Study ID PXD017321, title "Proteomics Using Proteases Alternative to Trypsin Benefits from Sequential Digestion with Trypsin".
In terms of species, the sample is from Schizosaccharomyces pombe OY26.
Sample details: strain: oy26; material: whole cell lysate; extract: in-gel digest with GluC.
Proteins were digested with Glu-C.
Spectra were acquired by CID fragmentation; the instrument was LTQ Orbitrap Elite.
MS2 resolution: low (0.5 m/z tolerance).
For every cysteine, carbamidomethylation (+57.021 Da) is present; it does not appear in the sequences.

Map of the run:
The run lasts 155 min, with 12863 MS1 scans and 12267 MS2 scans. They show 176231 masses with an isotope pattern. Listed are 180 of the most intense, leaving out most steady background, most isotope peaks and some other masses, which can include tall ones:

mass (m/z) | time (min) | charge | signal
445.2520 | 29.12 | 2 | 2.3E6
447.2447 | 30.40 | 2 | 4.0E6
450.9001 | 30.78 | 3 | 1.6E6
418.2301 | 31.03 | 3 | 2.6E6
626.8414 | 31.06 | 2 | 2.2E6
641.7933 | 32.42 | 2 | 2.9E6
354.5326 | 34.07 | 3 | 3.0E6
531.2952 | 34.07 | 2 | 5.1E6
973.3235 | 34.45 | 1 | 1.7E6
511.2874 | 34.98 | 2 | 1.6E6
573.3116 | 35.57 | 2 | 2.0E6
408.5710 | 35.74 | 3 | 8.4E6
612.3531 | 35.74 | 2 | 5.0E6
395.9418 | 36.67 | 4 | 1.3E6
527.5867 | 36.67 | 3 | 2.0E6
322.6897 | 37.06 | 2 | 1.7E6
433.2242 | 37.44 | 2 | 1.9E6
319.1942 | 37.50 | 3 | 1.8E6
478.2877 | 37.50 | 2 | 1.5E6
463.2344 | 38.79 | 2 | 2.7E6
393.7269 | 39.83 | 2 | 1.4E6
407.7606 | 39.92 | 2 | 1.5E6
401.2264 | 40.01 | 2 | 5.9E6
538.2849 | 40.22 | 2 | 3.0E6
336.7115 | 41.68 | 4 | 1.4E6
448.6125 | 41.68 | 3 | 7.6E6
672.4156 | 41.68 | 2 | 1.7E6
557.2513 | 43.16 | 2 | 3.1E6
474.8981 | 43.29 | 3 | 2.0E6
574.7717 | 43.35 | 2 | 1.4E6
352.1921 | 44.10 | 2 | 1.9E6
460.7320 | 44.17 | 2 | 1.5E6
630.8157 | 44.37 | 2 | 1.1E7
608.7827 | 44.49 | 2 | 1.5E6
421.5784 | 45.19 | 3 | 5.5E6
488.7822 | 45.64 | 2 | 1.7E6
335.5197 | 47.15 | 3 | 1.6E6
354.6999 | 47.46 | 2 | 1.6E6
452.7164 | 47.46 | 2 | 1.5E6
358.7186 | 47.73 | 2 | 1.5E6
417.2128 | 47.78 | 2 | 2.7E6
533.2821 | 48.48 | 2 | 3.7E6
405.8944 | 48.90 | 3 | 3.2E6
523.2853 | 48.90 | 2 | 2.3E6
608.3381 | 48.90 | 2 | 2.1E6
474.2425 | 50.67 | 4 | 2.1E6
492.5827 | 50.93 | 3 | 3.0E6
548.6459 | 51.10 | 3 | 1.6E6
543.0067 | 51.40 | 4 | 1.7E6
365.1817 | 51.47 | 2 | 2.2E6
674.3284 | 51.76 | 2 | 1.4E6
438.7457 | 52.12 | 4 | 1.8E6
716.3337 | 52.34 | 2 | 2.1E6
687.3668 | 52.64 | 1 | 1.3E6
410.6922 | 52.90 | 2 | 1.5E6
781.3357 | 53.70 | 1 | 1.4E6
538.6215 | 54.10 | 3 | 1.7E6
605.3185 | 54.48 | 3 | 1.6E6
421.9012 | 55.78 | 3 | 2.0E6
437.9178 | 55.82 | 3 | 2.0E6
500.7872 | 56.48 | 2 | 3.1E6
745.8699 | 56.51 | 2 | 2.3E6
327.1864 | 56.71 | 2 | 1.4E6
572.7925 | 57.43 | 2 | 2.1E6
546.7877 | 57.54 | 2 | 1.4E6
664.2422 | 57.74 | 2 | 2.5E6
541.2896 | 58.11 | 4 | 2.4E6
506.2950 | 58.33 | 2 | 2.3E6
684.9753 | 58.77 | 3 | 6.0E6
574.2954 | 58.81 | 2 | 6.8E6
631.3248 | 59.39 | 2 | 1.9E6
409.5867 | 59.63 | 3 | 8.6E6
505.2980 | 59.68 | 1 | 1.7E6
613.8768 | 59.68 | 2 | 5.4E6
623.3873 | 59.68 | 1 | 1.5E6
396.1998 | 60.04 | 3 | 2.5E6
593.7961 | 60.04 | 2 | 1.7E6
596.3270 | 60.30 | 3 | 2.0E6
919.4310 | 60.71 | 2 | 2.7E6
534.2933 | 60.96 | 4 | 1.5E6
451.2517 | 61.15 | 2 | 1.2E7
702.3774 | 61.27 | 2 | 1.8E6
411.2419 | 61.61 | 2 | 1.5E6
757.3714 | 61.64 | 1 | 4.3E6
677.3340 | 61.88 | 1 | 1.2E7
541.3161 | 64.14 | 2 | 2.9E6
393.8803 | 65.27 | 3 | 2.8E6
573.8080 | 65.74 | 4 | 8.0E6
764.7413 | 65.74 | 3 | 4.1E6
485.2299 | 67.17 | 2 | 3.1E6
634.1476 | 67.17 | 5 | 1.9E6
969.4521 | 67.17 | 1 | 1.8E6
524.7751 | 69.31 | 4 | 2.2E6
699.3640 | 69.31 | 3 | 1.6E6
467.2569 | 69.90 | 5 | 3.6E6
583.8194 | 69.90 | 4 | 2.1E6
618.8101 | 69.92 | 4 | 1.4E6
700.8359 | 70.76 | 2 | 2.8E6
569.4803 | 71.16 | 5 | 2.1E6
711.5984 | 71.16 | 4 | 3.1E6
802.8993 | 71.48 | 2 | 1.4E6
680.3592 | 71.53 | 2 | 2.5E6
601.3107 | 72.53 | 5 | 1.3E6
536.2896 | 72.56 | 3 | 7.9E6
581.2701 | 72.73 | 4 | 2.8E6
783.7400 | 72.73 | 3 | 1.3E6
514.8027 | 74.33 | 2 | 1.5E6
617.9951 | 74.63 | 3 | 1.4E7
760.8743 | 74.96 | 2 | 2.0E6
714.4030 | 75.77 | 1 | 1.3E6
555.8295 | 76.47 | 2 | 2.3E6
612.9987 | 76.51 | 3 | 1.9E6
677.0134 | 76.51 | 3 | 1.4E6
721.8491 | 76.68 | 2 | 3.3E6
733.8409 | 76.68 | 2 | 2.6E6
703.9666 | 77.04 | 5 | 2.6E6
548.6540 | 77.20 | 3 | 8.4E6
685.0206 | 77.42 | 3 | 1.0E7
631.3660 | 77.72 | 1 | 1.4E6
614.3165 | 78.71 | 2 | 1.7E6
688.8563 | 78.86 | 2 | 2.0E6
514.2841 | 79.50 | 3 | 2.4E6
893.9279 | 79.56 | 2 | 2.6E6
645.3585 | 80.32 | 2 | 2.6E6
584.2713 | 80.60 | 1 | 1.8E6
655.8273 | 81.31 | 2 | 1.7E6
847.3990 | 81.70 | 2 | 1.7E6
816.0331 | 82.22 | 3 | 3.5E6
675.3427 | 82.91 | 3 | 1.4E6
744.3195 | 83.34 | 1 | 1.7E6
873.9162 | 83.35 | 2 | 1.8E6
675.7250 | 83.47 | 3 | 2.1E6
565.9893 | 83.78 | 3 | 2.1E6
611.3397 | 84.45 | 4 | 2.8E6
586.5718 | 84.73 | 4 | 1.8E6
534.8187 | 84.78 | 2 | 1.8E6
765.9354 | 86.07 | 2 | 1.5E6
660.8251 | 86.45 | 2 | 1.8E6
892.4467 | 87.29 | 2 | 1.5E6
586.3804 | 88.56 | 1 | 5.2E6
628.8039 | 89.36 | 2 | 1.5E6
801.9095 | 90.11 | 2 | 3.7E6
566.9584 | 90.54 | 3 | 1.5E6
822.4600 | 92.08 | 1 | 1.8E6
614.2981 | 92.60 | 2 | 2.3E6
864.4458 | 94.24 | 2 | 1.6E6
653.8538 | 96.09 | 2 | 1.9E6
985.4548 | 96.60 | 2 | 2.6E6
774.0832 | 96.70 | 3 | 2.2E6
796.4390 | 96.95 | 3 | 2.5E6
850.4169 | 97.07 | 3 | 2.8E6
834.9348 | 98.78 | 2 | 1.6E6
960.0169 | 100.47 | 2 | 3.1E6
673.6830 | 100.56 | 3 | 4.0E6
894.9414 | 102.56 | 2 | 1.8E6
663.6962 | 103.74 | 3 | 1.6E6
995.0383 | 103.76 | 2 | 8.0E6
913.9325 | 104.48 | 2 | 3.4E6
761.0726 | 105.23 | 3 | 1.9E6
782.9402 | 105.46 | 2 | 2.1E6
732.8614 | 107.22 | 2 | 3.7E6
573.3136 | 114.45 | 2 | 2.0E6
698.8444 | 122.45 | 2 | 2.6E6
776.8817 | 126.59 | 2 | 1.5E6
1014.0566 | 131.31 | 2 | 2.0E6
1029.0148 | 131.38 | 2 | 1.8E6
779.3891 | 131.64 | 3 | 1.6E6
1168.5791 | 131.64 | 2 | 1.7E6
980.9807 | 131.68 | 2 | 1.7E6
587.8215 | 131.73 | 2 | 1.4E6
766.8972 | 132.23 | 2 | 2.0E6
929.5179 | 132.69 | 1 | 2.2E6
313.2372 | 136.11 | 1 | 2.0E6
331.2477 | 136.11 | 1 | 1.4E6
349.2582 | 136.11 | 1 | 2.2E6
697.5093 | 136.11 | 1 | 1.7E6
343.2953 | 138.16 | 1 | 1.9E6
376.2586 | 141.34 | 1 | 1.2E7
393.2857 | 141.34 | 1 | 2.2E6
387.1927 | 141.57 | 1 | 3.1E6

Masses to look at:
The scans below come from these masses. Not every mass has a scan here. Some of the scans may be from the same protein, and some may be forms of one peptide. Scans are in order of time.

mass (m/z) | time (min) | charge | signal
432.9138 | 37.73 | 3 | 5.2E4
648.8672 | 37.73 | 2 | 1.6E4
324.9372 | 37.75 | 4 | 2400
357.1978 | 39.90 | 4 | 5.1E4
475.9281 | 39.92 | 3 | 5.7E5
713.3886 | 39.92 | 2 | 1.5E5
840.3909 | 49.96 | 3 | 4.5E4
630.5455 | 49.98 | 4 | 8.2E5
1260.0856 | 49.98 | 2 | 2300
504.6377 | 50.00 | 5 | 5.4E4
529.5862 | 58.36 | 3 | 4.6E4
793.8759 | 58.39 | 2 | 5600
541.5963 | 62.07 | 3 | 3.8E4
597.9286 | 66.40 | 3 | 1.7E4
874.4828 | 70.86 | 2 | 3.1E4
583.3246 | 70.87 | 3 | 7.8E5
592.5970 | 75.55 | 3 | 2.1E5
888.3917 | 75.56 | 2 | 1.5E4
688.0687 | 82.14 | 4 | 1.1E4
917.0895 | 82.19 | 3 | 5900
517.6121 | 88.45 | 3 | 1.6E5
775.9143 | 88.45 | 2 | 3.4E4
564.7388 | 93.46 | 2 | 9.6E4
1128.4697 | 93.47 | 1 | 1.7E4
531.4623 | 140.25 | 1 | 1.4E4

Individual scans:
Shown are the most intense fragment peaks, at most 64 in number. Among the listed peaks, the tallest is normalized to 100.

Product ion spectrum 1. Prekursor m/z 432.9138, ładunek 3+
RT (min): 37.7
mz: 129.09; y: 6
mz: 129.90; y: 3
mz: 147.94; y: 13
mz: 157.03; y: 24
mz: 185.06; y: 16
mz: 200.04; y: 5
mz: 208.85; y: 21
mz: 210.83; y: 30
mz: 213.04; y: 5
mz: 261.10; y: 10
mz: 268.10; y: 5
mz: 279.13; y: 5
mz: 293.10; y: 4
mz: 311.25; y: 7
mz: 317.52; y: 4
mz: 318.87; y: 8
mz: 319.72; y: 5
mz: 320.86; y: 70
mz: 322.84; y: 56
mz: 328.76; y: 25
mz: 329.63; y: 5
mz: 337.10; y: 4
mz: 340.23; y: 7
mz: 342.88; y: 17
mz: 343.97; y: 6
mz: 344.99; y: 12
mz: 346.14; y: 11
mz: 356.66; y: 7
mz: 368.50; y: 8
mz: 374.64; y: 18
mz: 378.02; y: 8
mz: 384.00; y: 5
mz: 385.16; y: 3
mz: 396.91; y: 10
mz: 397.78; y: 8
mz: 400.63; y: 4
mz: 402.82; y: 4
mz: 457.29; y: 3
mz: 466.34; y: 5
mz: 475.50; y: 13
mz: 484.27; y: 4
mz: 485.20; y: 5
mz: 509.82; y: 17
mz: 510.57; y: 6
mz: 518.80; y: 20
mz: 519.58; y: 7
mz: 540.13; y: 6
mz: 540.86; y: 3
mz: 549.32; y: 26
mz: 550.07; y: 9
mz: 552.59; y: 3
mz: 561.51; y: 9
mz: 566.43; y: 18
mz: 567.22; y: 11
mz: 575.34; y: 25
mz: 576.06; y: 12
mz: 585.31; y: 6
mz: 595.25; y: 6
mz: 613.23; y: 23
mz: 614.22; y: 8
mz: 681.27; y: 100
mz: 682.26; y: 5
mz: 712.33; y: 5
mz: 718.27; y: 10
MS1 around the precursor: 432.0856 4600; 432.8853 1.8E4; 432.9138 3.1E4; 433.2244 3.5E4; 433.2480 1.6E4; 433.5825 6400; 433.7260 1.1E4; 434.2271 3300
Peptide candidates:
#1 AKGKSIVGAHSLE	99%
Protein: 6-phosphogluconate dehydrogenase, decarboxylating (SPBC660.16, P78812)
Matched peaks:
- 147.94: y1
- 200.04: b2
- 261.10: y2
- 293.10: b6²⁺
- 342.88: b7²⁺
- 356.66: y7²⁺
- 475.50: b10²⁺
- 485.20: y4
- 509.82: b11-H2O²⁺
- 518.80: b11²⁺
- 549.32: y11²⁺
- 566.43: b12-H2O²⁺
- 575.34: b12²⁺
- 585.31: b6
- 613.23: y6 or y12²⁺
- 712.33: y7

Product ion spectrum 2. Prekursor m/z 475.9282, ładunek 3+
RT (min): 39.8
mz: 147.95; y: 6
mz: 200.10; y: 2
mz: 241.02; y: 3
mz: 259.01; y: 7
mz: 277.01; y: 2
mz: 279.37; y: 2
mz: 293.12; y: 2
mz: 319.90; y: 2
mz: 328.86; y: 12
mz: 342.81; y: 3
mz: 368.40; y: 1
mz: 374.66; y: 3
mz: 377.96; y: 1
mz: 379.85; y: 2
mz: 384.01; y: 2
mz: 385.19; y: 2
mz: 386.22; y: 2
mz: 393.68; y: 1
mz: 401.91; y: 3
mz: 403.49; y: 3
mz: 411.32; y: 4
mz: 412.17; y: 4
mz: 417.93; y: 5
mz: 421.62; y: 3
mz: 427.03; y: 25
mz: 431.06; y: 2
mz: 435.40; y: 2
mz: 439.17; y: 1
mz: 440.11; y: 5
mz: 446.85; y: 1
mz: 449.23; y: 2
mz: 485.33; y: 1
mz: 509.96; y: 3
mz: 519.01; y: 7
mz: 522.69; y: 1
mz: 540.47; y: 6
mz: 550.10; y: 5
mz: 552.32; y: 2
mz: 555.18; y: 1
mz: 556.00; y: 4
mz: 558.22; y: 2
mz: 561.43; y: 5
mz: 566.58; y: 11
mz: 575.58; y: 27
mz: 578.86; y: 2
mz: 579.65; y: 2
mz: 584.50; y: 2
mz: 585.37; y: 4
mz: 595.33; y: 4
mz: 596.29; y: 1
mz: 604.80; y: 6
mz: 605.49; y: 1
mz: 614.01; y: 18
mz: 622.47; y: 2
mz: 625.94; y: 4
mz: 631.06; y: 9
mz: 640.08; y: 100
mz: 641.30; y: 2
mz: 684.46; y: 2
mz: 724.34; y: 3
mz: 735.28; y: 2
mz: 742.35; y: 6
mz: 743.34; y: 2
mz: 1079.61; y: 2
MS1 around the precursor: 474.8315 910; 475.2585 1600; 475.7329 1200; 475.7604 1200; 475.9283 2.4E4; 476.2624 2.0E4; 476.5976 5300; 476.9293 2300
Against scan 1, the neutral mass is about 129.04 Da heavier. Recurring here: that scan's b2, b7²⁺, b11²⁺, b12²⁺ and y1. Moved by the same mass, divided by the ion's charge: that scan's y11²⁺ to 614.01 (y12²⁺ here).
Peptide candidates:
#1 AKGKSIVGAHSLEE	99%
Protein: 6-phosphogluconate dehydrogenase, decarboxylating (SPBC660.16, P78812)
Matched peaks:
- 147.95: y1
- 200.10: b2
- 259.01: y2-H2O
- 277.01: y2
- 342.81: b7²⁺
- 427.03: b13³⁺
- 519.01: b11²⁺
- 566.58: b12-H2O²⁺
- 575.58: b12²⁺
- 604.80: y12-H2O²⁺
- 614.01: y12²⁺
- 631.06: b13-H2O²⁺
- 640.08: b13²⁺
- 742.35: y7
- 743.34: y7+i

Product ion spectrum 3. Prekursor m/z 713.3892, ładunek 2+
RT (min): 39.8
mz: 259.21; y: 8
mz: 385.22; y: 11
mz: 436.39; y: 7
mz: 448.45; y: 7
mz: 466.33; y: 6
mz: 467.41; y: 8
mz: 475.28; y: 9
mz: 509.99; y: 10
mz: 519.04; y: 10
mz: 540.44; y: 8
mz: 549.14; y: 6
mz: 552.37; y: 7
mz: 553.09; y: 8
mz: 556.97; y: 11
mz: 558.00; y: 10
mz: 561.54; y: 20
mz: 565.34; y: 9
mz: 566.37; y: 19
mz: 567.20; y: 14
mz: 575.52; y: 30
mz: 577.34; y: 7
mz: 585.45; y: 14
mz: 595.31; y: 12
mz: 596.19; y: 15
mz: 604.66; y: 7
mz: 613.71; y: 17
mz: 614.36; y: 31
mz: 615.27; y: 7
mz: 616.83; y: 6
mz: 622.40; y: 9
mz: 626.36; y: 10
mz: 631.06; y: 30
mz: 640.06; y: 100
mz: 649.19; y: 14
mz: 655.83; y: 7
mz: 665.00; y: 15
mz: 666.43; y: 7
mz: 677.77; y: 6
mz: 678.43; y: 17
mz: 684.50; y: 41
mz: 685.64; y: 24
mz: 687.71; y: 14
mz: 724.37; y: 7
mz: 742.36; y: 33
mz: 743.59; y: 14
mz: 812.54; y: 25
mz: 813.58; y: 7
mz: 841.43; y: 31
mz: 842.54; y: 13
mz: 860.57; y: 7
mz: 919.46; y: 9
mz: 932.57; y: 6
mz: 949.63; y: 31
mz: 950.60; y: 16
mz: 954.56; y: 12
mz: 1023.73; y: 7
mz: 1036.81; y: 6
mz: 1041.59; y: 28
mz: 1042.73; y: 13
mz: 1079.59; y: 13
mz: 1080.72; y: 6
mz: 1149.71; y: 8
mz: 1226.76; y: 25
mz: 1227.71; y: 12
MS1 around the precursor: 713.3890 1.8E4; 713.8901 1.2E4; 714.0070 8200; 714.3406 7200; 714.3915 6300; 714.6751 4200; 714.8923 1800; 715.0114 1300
Same neutral mass as scan 2, in a different charge state and at about the same time. The peaks in common include that scan's b11²⁺, b12²⁺, b13²⁺ and y7.
Peptide candidates:
#1 AKGKSIVGAHSLEE	99%
Protein: 6-phosphogluconate dehydrogenase, decarboxylating (SPBC660.16, P78812)
Matched peaks:
- 259.21: y2-H2O
- 385.22: b4
- 519.04: b11²⁺
- 575.52: b12²⁺
- 585.45: b6
- 614.36: y5
- 615.27: y5+i
- 640.06: b13²⁺
- 666.43: b7-H2O
- 684.50: b7
- 724.37: y7-H2O
- 742.36: y7
- 812.54: b9
- 813.58: b9+i
- 841.43: y8
- 842.54: y8+i
- 932.57: b10-NH3
- 949.63: b10
- 950.60: b10+i
- 954.56: y9
- 1036.81: b11
- 1041.59: y10
- 1042.73: y10+i
- 1149.71: b12
- 1226.76: y12
- 1227.71: y12+i

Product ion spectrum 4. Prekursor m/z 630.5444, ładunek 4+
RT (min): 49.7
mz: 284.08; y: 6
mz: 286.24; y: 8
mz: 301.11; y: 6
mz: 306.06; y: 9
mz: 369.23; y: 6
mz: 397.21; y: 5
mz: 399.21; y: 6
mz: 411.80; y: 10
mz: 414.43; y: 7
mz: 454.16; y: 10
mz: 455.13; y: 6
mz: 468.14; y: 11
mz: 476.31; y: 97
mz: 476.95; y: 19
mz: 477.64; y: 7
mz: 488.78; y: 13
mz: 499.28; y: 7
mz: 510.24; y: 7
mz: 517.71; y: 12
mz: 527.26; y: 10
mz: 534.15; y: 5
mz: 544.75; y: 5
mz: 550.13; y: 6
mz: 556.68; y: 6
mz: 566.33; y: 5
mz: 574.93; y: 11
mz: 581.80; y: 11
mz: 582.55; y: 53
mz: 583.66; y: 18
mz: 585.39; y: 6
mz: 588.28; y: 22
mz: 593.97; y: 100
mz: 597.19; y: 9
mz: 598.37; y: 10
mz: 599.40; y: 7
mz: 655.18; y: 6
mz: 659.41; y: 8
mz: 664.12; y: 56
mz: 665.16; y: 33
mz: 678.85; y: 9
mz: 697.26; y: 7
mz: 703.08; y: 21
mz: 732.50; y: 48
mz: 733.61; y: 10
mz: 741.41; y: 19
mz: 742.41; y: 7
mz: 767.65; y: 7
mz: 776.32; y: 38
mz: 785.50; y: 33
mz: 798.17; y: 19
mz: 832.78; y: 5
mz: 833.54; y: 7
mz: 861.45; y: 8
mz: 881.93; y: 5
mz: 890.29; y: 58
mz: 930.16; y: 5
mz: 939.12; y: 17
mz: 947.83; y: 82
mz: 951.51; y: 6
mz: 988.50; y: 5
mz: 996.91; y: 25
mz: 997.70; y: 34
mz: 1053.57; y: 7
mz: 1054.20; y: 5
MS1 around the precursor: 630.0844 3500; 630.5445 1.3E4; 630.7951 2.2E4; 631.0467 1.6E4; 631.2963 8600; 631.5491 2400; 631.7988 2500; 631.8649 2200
Peptide candidates:
#1 KGDIIVDGGNSHYPDTTRRCEE	99%
Protein: 6-phosphogluconate dehydrogenase, decarboxylating (SPBC660.16, P78812)
Matched peaks:
- 284.08: b3-NH3
- 301.11: b3
- 397.21: b4-NH3
- 476.31: y7²⁺
- 488.78: y11³⁺
- 510.24: b5-NH3
- 517.71: y12³⁺ or b15-H2O³⁺
- 527.26: b5
- 582.55: y9²⁺
- 588.28: b12-H2O²⁺
- 593.97: y15³⁺
- 597.19: b12²⁺
- 598.37: a6
- 678.85: b13²⁺
- 732.50: y11²⁺
- 741.41: b7
- 742.41: b7+i
- 798.17: b8 or y21³⁺
- 832.78: y13²⁺
- 861.45: y14²⁺
- 890.29: y15²⁺
- 947.83: y16²⁺
- 996.91: y17²⁺
- 1053.57: y18²⁺

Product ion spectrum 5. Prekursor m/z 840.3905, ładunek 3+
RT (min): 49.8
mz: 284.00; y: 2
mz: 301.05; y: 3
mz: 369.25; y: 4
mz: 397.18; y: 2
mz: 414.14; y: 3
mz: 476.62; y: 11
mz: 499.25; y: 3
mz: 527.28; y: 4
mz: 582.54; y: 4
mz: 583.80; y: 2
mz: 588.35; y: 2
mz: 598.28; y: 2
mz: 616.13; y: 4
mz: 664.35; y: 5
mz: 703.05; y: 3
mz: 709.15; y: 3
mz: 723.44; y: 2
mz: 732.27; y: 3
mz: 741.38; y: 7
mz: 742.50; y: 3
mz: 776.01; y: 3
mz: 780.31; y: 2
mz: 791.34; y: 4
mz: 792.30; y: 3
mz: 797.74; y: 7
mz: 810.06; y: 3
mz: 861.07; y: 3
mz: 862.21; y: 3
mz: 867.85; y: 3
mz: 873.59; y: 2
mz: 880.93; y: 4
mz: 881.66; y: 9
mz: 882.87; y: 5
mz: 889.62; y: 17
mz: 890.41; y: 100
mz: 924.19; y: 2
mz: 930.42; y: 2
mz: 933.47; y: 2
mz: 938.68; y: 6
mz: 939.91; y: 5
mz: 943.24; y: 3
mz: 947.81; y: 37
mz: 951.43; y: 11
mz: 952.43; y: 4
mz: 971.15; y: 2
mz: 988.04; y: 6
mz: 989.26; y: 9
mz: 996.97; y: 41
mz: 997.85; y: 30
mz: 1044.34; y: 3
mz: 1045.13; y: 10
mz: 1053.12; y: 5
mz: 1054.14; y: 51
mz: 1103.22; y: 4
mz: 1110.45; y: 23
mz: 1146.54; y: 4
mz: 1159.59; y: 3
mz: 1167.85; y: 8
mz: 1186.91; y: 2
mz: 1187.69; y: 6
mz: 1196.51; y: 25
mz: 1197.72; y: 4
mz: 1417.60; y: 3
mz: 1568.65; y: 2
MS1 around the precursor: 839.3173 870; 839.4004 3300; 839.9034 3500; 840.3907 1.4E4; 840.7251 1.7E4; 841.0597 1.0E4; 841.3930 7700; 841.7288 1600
The same neutral mass as scan 4, in a different charge state and at about the same time. Recurring here: scan 4's b3, b5, b7, y16²⁺ and y17²⁺.
Peptide candidates:
#1 KGDIIVDGGNSHYPDTTRRCEE	99%
Protein: 6-phosphogluconate dehydrogenase, decarboxylating (SPBC660.16, P78812)
Matched peaks:
- 301.05: b3
- 414.14: b4
- 476.62: y7²⁺ or b10-H2O²⁺
- 527.28: b5
- 741.38: b7
- 742.50: b7+i
- 889.62: y15²⁺
- 933.47: y7-H2O
- 947.81: y16²⁺
- 951.43: y7
- 996.97: y17²⁺
- 1110.45: y19²⁺
- 1146.54: y9-NH3
- 1167.85: y20²⁺
- 1196.51: y21²⁺
- 1568.65: b15

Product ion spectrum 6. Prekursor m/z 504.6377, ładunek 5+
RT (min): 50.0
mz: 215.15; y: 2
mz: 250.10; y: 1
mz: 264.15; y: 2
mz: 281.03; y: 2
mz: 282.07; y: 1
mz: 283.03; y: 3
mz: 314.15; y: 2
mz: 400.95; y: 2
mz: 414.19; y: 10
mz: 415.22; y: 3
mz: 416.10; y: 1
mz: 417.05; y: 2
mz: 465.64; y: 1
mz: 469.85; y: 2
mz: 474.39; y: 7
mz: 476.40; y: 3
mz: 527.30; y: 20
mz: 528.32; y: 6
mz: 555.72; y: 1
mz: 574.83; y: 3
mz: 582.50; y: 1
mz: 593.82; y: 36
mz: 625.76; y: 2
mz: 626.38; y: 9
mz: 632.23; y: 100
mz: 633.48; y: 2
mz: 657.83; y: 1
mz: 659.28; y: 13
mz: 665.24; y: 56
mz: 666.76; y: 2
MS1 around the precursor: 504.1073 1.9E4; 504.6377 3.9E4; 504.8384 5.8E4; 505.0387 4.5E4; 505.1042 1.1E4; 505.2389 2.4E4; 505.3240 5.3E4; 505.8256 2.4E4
Peptide candidates:
#1 KGDIIVDGGNSHYPDTTRRCEE	90%
Protein: 6-phosphogluconate dehydrogenase, decarboxylating (SPBC660.16, P78812)
Matched peaks:
- 283.03: b3-H2O
- 414.19: b4
- 415.22: b4+i
- 527.30: b5
- 528.32: b5+i
- 574.83: y14³⁺
- 593.82: y15³⁺
- 626.38: b6
- 632.23: y16³⁺
- 659.28: y17-H2O³⁺ or y17-NH3³⁺
- 665.24: y17³⁺

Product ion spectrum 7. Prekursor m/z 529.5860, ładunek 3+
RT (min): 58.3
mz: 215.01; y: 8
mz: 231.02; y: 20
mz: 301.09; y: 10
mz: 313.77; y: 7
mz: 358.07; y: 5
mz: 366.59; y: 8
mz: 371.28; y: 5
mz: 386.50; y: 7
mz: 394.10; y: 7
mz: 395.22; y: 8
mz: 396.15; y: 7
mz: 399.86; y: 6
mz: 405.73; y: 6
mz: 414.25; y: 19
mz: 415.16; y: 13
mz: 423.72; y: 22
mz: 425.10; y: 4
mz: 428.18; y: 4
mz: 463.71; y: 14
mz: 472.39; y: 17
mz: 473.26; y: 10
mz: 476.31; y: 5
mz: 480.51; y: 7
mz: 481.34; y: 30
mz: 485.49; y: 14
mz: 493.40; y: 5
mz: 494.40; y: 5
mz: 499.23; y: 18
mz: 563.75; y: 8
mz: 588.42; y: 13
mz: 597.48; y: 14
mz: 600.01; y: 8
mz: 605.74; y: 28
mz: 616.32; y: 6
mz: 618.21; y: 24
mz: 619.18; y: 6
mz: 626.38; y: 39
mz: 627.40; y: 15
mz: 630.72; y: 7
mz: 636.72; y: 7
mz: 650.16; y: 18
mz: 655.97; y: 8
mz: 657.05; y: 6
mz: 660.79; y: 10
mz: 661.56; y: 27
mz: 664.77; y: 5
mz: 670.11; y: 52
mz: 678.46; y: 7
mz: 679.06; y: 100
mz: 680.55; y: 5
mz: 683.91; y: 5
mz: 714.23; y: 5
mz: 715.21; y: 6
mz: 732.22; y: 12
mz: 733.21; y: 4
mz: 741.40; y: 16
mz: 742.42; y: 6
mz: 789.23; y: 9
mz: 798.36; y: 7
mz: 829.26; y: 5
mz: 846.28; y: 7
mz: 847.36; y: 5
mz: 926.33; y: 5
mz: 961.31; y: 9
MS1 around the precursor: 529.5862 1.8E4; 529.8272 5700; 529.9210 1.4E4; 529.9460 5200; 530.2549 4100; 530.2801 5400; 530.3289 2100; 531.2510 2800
Relative to scan 4, the neutral mass is about 932.41 Da lighter. Shared peaks include scan 4's b3, b7, b12²⁺ and b13²⁺. Shifted by that mass, divided by the ion's charge: that scan's y13²⁺ to 366.59 (y6²⁺ here), y14²⁺ to 395.22 (y7²⁺ here), y15²⁺ to 423.72 (y8²⁺ here), y16²⁺ to 481.34 (y9²⁺ here).
Peptide candidates:
#1 KGDIIVDGGNSHYPD	99%
Protein: 6-phosphogluconate dehydrogenase, decarboxylating (SPBC660.16, P78812)
Matched peaks:
- 231.02: y2
- 301.09: b3
- 366.59: y6²⁺
- 371.28: b7²⁺
- 394.10: y3
- 395.22: y7²⁺
- 399.86: b8²⁺
- 414.25: b4
- 423.72: y8²⁺
- 428.18: b9²⁺
- 481.34: y9²⁺
- 485.49: b10²⁺ or b14³⁺
- 499.23: a5
- 588.42: b12-H2O²⁺
- 597.48: b12²⁺
- 618.21: y5
- 619.18: y5+i
- 626.38: b6
- 627.40: b6+i
- 679.06: b13²⁺
- 714.23: y6-H2O
- 715.21: y6-NH3
- 732.22: y6
- 733.21: y6+i
- 741.40: b7
- 742.42: b7+i
- 789.23: y7
- 798.36: b8
- 829.26: y8-NH3
- 846.28: y8
- 847.36: y8+i
- 961.31: y9

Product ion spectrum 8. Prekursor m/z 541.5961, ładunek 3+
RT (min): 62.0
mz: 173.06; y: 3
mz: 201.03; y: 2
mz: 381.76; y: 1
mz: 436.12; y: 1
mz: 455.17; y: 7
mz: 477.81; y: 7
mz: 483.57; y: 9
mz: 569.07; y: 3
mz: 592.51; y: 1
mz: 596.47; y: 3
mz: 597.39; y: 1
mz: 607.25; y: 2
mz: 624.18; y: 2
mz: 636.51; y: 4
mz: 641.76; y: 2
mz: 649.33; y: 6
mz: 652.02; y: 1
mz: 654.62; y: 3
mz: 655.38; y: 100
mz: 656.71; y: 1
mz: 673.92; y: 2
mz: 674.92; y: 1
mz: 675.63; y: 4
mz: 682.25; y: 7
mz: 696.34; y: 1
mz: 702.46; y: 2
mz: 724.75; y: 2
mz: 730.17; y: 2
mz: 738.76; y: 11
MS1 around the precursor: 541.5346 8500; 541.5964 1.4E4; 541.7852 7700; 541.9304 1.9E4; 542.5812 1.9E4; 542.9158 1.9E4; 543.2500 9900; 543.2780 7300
Peptide candidates:
#1 (-17.03)-QGAGHYVKMVHNGIE	99%
Protein: 6-phosphogluconate dehydrogenase, decarboxylating (SPBC660.16, P78812)
Matched peaks:
- 596.47: b11²⁺
- 696.34: b7
- 738.76: b14²⁺

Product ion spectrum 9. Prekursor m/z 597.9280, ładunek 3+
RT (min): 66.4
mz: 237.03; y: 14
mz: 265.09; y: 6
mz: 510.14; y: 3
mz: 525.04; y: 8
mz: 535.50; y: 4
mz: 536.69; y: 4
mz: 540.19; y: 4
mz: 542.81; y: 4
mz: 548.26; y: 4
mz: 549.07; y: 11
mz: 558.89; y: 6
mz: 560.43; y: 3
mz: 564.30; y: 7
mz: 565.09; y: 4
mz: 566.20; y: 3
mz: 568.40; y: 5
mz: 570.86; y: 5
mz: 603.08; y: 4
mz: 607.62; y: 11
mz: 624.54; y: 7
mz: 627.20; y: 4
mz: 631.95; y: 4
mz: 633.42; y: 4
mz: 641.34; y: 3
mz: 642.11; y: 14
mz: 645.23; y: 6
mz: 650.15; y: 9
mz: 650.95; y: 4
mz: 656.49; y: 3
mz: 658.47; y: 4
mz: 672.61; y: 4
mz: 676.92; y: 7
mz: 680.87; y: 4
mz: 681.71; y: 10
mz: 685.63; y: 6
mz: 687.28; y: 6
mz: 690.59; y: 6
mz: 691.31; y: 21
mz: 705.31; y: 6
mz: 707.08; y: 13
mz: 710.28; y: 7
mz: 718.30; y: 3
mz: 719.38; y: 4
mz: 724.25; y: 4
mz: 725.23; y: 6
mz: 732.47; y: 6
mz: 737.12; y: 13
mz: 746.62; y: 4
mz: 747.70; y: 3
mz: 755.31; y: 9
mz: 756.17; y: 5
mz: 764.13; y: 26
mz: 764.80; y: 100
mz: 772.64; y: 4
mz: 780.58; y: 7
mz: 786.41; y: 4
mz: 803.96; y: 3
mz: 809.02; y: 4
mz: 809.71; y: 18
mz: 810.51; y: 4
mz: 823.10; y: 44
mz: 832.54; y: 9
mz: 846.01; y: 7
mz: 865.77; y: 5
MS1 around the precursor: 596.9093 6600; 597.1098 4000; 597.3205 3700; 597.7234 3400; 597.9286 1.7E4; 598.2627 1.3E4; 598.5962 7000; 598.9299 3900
Peptide candidates:
#1 TYDIMKRGLGM(+15.99)SCDE	80%
#2 TYDIM(+15.99)KRGLGMSCDE	20%
Protein: 6-phosphogluconate dehydrogenase, decarboxylating (SPBC660.16, P78812)
Matched peaks, assuming the first:
- 237.03: a2
- 265.09: b2
- 549.07: b14³⁺
- 642.11: b11²⁺
- 650.15: y11²⁺
- 707.08: y12²⁺
- 755.31: y13-H2O²⁺
- 764.80: y13²⁺
- 823.10: b14²⁺

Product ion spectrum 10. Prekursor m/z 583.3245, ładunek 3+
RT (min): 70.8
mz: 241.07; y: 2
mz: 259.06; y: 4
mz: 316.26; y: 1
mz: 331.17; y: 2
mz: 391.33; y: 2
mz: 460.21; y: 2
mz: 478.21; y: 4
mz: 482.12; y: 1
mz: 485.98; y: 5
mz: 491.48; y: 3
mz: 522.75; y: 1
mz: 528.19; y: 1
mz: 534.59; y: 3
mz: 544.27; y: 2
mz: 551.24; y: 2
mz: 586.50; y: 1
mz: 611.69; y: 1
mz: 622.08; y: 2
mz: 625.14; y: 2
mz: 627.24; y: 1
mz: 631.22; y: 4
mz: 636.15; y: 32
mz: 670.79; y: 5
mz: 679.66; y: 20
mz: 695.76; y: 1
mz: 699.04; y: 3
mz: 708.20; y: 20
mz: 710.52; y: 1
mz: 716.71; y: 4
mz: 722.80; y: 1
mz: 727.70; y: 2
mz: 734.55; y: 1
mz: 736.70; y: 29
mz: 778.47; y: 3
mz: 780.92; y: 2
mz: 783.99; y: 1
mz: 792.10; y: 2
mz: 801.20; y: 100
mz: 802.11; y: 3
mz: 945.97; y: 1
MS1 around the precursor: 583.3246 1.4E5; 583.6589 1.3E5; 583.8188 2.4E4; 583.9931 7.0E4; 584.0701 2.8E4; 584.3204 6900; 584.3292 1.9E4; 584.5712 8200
Peptide candidates:
#1 LAKKGILFVGSGVSGGEE	90%
Protein: 6-phosphogluconate dehydrogenase, decarboxylating (SPBC660.16, P78812)
Matched peaks:
- 259.06: y2-H2O
- 460.21: y5-H2O
- 478.21: y5
- 485.98: b9²⁺
- 636.15: b13²⁺
- 679.66: b14²⁺
- 699.04: b15-H2O²⁺
- 708.20: b15²⁺
- 736.70: b16²⁺
- 778.47: y9
- 792.10: b17-H2O²⁺
- 801.20: b17²⁺

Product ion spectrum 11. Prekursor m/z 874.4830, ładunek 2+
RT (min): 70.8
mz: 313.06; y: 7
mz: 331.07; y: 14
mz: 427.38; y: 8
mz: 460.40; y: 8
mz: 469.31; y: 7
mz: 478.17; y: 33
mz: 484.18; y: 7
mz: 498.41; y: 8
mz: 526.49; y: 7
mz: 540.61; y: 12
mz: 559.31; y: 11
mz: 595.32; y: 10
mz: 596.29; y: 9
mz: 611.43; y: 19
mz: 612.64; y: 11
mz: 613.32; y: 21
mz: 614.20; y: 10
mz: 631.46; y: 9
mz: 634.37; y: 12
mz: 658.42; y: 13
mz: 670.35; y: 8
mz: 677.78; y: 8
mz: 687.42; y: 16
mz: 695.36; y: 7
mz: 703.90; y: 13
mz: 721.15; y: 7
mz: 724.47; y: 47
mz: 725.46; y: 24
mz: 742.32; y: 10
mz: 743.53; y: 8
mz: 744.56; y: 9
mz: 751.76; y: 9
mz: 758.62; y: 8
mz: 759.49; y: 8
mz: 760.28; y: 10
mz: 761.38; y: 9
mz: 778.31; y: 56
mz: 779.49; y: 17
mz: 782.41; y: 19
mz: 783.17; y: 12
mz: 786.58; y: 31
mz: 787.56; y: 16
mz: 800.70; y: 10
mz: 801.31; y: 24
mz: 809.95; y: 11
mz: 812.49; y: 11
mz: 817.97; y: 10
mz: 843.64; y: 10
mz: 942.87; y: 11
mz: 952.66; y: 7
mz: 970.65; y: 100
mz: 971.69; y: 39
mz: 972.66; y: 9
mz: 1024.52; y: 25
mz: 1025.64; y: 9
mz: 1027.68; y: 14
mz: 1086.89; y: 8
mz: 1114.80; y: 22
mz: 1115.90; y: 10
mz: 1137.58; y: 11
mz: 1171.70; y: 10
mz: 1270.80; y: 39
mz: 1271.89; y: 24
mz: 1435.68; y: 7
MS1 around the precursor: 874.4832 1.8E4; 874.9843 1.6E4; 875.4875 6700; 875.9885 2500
Peptide candidates:
#1 LAKKGILFVGSGVSGGEE	99%
Protein: 6-phosphogluconate dehydrogenase, decarboxylating (SPBC660.16, P78812)
Matched peaks:
- 478.17: y5
- 498.41: b5
- 559.31: y6-H2O
- 611.43: b6
- 634.37: y7
- 721.15: y8
- 724.47: b7
- 725.46: b7+i
- 760.28: y9-H2O
- 778.31: y9
- 779.49: y9+i
- 782.41: y16²⁺
- 817.97: y17²⁺
- 843.64: a8
- 952.66: b9-H2O
- 970.65: b9
- 971.69: b9+i
- 1024.52: y11
- 1025.64: y11+i
- 1027.68: b10
- 1114.80: b11
- 1115.90: b11+i
- 1137.58: y12
- 1171.70: b12
- 1270.80: b13
- 1271.89: b13+i
- 1435.68: y15

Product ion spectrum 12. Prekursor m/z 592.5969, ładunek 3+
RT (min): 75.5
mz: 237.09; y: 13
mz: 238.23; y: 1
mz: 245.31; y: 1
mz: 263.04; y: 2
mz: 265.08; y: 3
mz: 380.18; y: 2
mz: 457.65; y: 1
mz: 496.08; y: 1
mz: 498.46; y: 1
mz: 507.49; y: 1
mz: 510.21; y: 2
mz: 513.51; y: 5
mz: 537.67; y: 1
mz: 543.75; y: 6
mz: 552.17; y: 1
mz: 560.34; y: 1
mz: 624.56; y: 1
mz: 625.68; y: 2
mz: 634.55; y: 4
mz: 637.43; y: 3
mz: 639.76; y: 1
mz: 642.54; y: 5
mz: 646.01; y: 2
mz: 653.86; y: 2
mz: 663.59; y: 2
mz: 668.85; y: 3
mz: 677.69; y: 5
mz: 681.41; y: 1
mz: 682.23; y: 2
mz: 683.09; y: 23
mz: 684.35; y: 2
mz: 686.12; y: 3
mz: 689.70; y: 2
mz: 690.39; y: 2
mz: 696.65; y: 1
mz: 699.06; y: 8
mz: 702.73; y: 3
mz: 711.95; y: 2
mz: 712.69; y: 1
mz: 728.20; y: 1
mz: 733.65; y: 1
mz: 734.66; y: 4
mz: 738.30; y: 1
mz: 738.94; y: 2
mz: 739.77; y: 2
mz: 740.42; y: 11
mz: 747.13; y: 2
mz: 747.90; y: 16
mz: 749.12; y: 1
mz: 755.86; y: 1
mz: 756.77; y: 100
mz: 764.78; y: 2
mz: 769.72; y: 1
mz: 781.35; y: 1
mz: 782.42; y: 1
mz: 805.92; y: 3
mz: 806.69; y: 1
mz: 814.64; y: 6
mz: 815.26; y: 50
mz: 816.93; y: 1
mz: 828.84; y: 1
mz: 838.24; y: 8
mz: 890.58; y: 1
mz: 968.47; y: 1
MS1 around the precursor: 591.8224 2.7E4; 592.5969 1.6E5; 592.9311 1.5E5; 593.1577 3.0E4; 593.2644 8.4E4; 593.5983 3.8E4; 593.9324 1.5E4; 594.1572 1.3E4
Peptide candidates:
#1 TYDIMKRGLGMSCDE	99%
Protein: 6-phosphogluconate dehydrogenase, decarboxylating (SPBC660.16, P78812)
Matched peaks:
- 237.09: a2
- 263.04: y2
- 265.08: b2
- 380.18: b3
- 642.54: y11²⁺
- 699.06: y12²⁺
- 756.77: y13²⁺
- 805.92: b14-H2O²⁺
- 815.26: b14²⁺
- 838.24: y14²⁺

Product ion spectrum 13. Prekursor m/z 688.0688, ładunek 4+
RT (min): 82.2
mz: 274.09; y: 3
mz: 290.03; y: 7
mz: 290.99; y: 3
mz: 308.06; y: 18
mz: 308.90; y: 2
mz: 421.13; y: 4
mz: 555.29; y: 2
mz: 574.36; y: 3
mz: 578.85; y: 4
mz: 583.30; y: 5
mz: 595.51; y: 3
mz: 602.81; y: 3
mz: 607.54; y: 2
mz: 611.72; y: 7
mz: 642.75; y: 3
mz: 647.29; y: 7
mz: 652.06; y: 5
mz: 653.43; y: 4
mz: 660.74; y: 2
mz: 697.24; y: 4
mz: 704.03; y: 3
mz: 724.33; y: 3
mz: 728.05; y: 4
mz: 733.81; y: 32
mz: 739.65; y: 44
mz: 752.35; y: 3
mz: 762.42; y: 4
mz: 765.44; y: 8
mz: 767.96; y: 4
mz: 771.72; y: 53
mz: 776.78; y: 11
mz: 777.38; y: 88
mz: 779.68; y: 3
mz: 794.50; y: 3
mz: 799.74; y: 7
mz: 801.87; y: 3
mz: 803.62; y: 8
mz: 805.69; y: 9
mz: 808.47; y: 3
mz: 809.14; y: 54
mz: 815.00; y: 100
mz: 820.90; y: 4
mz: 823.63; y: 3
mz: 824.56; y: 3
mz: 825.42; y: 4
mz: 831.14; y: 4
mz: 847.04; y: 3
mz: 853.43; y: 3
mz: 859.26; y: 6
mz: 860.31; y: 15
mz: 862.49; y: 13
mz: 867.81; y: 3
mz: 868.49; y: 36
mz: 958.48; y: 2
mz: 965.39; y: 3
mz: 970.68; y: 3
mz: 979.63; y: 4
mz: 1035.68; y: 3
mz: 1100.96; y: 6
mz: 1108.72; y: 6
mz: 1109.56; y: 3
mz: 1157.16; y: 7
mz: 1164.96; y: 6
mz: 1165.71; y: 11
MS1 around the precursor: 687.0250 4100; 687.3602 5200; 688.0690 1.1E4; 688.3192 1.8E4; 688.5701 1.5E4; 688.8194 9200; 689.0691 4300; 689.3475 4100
Peptide candidates:
#1 QGAGHYVKMVHNGIEYGDMQLICE	90%
Protein: 6-phosphogluconate dehydrogenase, decarboxylating (SPBC660.16, P78812)
Matched peaks:
- 290.03: y2-H2O
- 308.06: y2
- 421.13: y3
- 739.65: b20³⁺
- 777.38: b21³⁺
- 815.00: b22³⁺
- 862.49: b23-H2O³⁺ or b23-NH3³⁺
- 868.49: b23³⁺ or y23-H2O³⁺
- 965.39: y8
- 1108.72: b20²⁺

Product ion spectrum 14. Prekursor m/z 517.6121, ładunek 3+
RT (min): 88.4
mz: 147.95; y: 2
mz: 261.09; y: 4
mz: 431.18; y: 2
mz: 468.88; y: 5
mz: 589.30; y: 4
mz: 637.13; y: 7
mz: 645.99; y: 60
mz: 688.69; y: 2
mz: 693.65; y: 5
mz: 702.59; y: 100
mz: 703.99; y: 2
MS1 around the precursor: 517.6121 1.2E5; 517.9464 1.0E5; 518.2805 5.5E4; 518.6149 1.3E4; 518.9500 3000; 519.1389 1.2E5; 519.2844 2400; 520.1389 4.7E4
Peptide candidates:
#1 KWNTGKLDSFLIE	90%
Protein: 6-phosphogluconate dehydrogenase, decarboxylating (SPBC660.16, P78812)
Matched peaks:
- 147.95: y1
- 261.09: y2
- 468.88: b12³⁺
- 589.30: b10²⁺
- 645.99: b11²⁺
- 693.65: b12-H2O²⁺
- 702.59: b12²⁺

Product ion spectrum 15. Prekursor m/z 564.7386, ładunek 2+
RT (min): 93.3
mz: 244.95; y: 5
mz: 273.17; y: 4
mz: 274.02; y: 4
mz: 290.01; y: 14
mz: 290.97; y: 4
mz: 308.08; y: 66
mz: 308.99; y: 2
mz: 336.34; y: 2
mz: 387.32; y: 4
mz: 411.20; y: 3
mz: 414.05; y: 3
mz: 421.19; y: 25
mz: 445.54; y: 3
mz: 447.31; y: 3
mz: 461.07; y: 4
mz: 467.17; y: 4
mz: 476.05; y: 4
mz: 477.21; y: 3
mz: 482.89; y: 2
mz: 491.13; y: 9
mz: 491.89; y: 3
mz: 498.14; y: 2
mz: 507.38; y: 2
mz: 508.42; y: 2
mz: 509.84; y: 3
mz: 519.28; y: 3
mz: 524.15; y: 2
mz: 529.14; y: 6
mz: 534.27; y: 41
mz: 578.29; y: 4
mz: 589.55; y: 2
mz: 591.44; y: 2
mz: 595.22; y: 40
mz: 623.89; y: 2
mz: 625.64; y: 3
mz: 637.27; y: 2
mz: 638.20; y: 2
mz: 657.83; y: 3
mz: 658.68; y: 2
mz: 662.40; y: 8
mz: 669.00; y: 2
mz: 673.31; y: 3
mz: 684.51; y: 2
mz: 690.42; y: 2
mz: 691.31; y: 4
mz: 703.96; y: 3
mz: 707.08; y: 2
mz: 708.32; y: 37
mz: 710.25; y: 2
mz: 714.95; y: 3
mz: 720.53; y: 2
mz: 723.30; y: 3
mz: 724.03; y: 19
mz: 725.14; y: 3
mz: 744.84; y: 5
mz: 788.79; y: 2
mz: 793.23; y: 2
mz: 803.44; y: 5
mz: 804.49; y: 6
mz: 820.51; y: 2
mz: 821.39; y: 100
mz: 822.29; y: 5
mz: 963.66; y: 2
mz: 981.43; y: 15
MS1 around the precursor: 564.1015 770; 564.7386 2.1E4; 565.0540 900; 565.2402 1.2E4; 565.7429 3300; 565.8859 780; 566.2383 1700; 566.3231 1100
Peptide candidates:
#1 YGDMQLICE	99%
Protein: 6-phosphogluconate dehydrogenase, decarboxylating (SPBC660.16, P78812)
Matched peaks:
- 290.01: y2-H2O
- 308.08: y2
- 421.19: y3
- 467.17: b4
- 534.27: y4
- 578.29: b5-NH3
- 595.22: b5
- 662.40: y5
- 691.31: b6-NH3
- 708.32: b6
- 803.44: b7-H2O
- 821.39: b7
- 822.29: b7+i
- 981.43: b8

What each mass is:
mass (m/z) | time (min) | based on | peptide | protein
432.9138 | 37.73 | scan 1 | AKGKSIVGAHSLE | SPBC660.16
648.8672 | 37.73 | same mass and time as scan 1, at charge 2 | AKGKSIVGAHSLE | SPBC660.16
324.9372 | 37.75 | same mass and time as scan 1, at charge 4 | AKGKSIVGAHSLE | SPBC660.16
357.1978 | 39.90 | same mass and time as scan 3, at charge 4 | AKGKSIVGAHSLEE | SPBC660.16
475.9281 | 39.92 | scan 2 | AKGKSIVGAHSLEE | SPBC660.16
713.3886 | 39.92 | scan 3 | AKGKSIVGAHSLEE | SPBC660.16
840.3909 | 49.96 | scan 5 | KGDIIVDGGNSHYPDTTRRCEE | SPBC660.16
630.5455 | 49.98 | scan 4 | KGDIIVDGGNSHYPDTTRRCEE | SPBC660.16
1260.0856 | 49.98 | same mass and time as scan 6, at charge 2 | KGDIIVDGGNSHYPDTTRRCEE | SPBC660.16
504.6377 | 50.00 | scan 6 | KGDIIVDGGNSHYPDTTRRCEE | SPBC660.16
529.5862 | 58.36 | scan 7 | KGDIIVDGGNSHYPD | SPBC660.16
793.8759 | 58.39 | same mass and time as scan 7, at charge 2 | KGDIIVDGGNSHYPD | SPBC660.16
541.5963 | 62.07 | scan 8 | (-17.03)-QGAGHYVKMVHNGIE | SPBC660.16
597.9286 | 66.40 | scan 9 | TYDIMKRGLGM(+15.99)SCDE (site uncertain) | SPBC660.16
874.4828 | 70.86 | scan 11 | LAKKGILFVGSGVSGGEE | SPBC660.16
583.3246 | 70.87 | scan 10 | LAKKGILFVGSGVSGGEE | SPBC660.16
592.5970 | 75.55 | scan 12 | TYDIMKRGLGMSCDE | SPBC660.16
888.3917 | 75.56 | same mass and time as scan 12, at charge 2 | TYDIMKRGLGMSCDE | SPBC660.16
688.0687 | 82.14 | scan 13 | QGAGHYVKMVHNGIEYGDMQLICE | SPBC660.16
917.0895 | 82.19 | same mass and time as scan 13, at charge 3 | QGAGHYVKMVHNGIEYGDMQLICE | SPBC660.16
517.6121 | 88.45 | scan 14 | KWNTGKLDSFLIE | SPBC660.16
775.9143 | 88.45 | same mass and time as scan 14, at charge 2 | KWNTGKLDSFLIE | SPBC660.16
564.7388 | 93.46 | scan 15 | YGDMQLICE | SPBC660.16
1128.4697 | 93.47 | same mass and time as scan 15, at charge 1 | YGDMQLICE | SPBC660.16
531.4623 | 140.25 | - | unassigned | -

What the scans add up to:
- Scans 1, 2, 3, 4, 5, 6, 7, 8, 9, 10, 11, 12, 13, 14 and 15: 10 peptides of 6-phosphogluconate dehydrogenase, decarboxylating (SPBC660.16, P78812). These scans cover residues 50-63, 97-136, 180-218 and 225-237 of its 492 residues.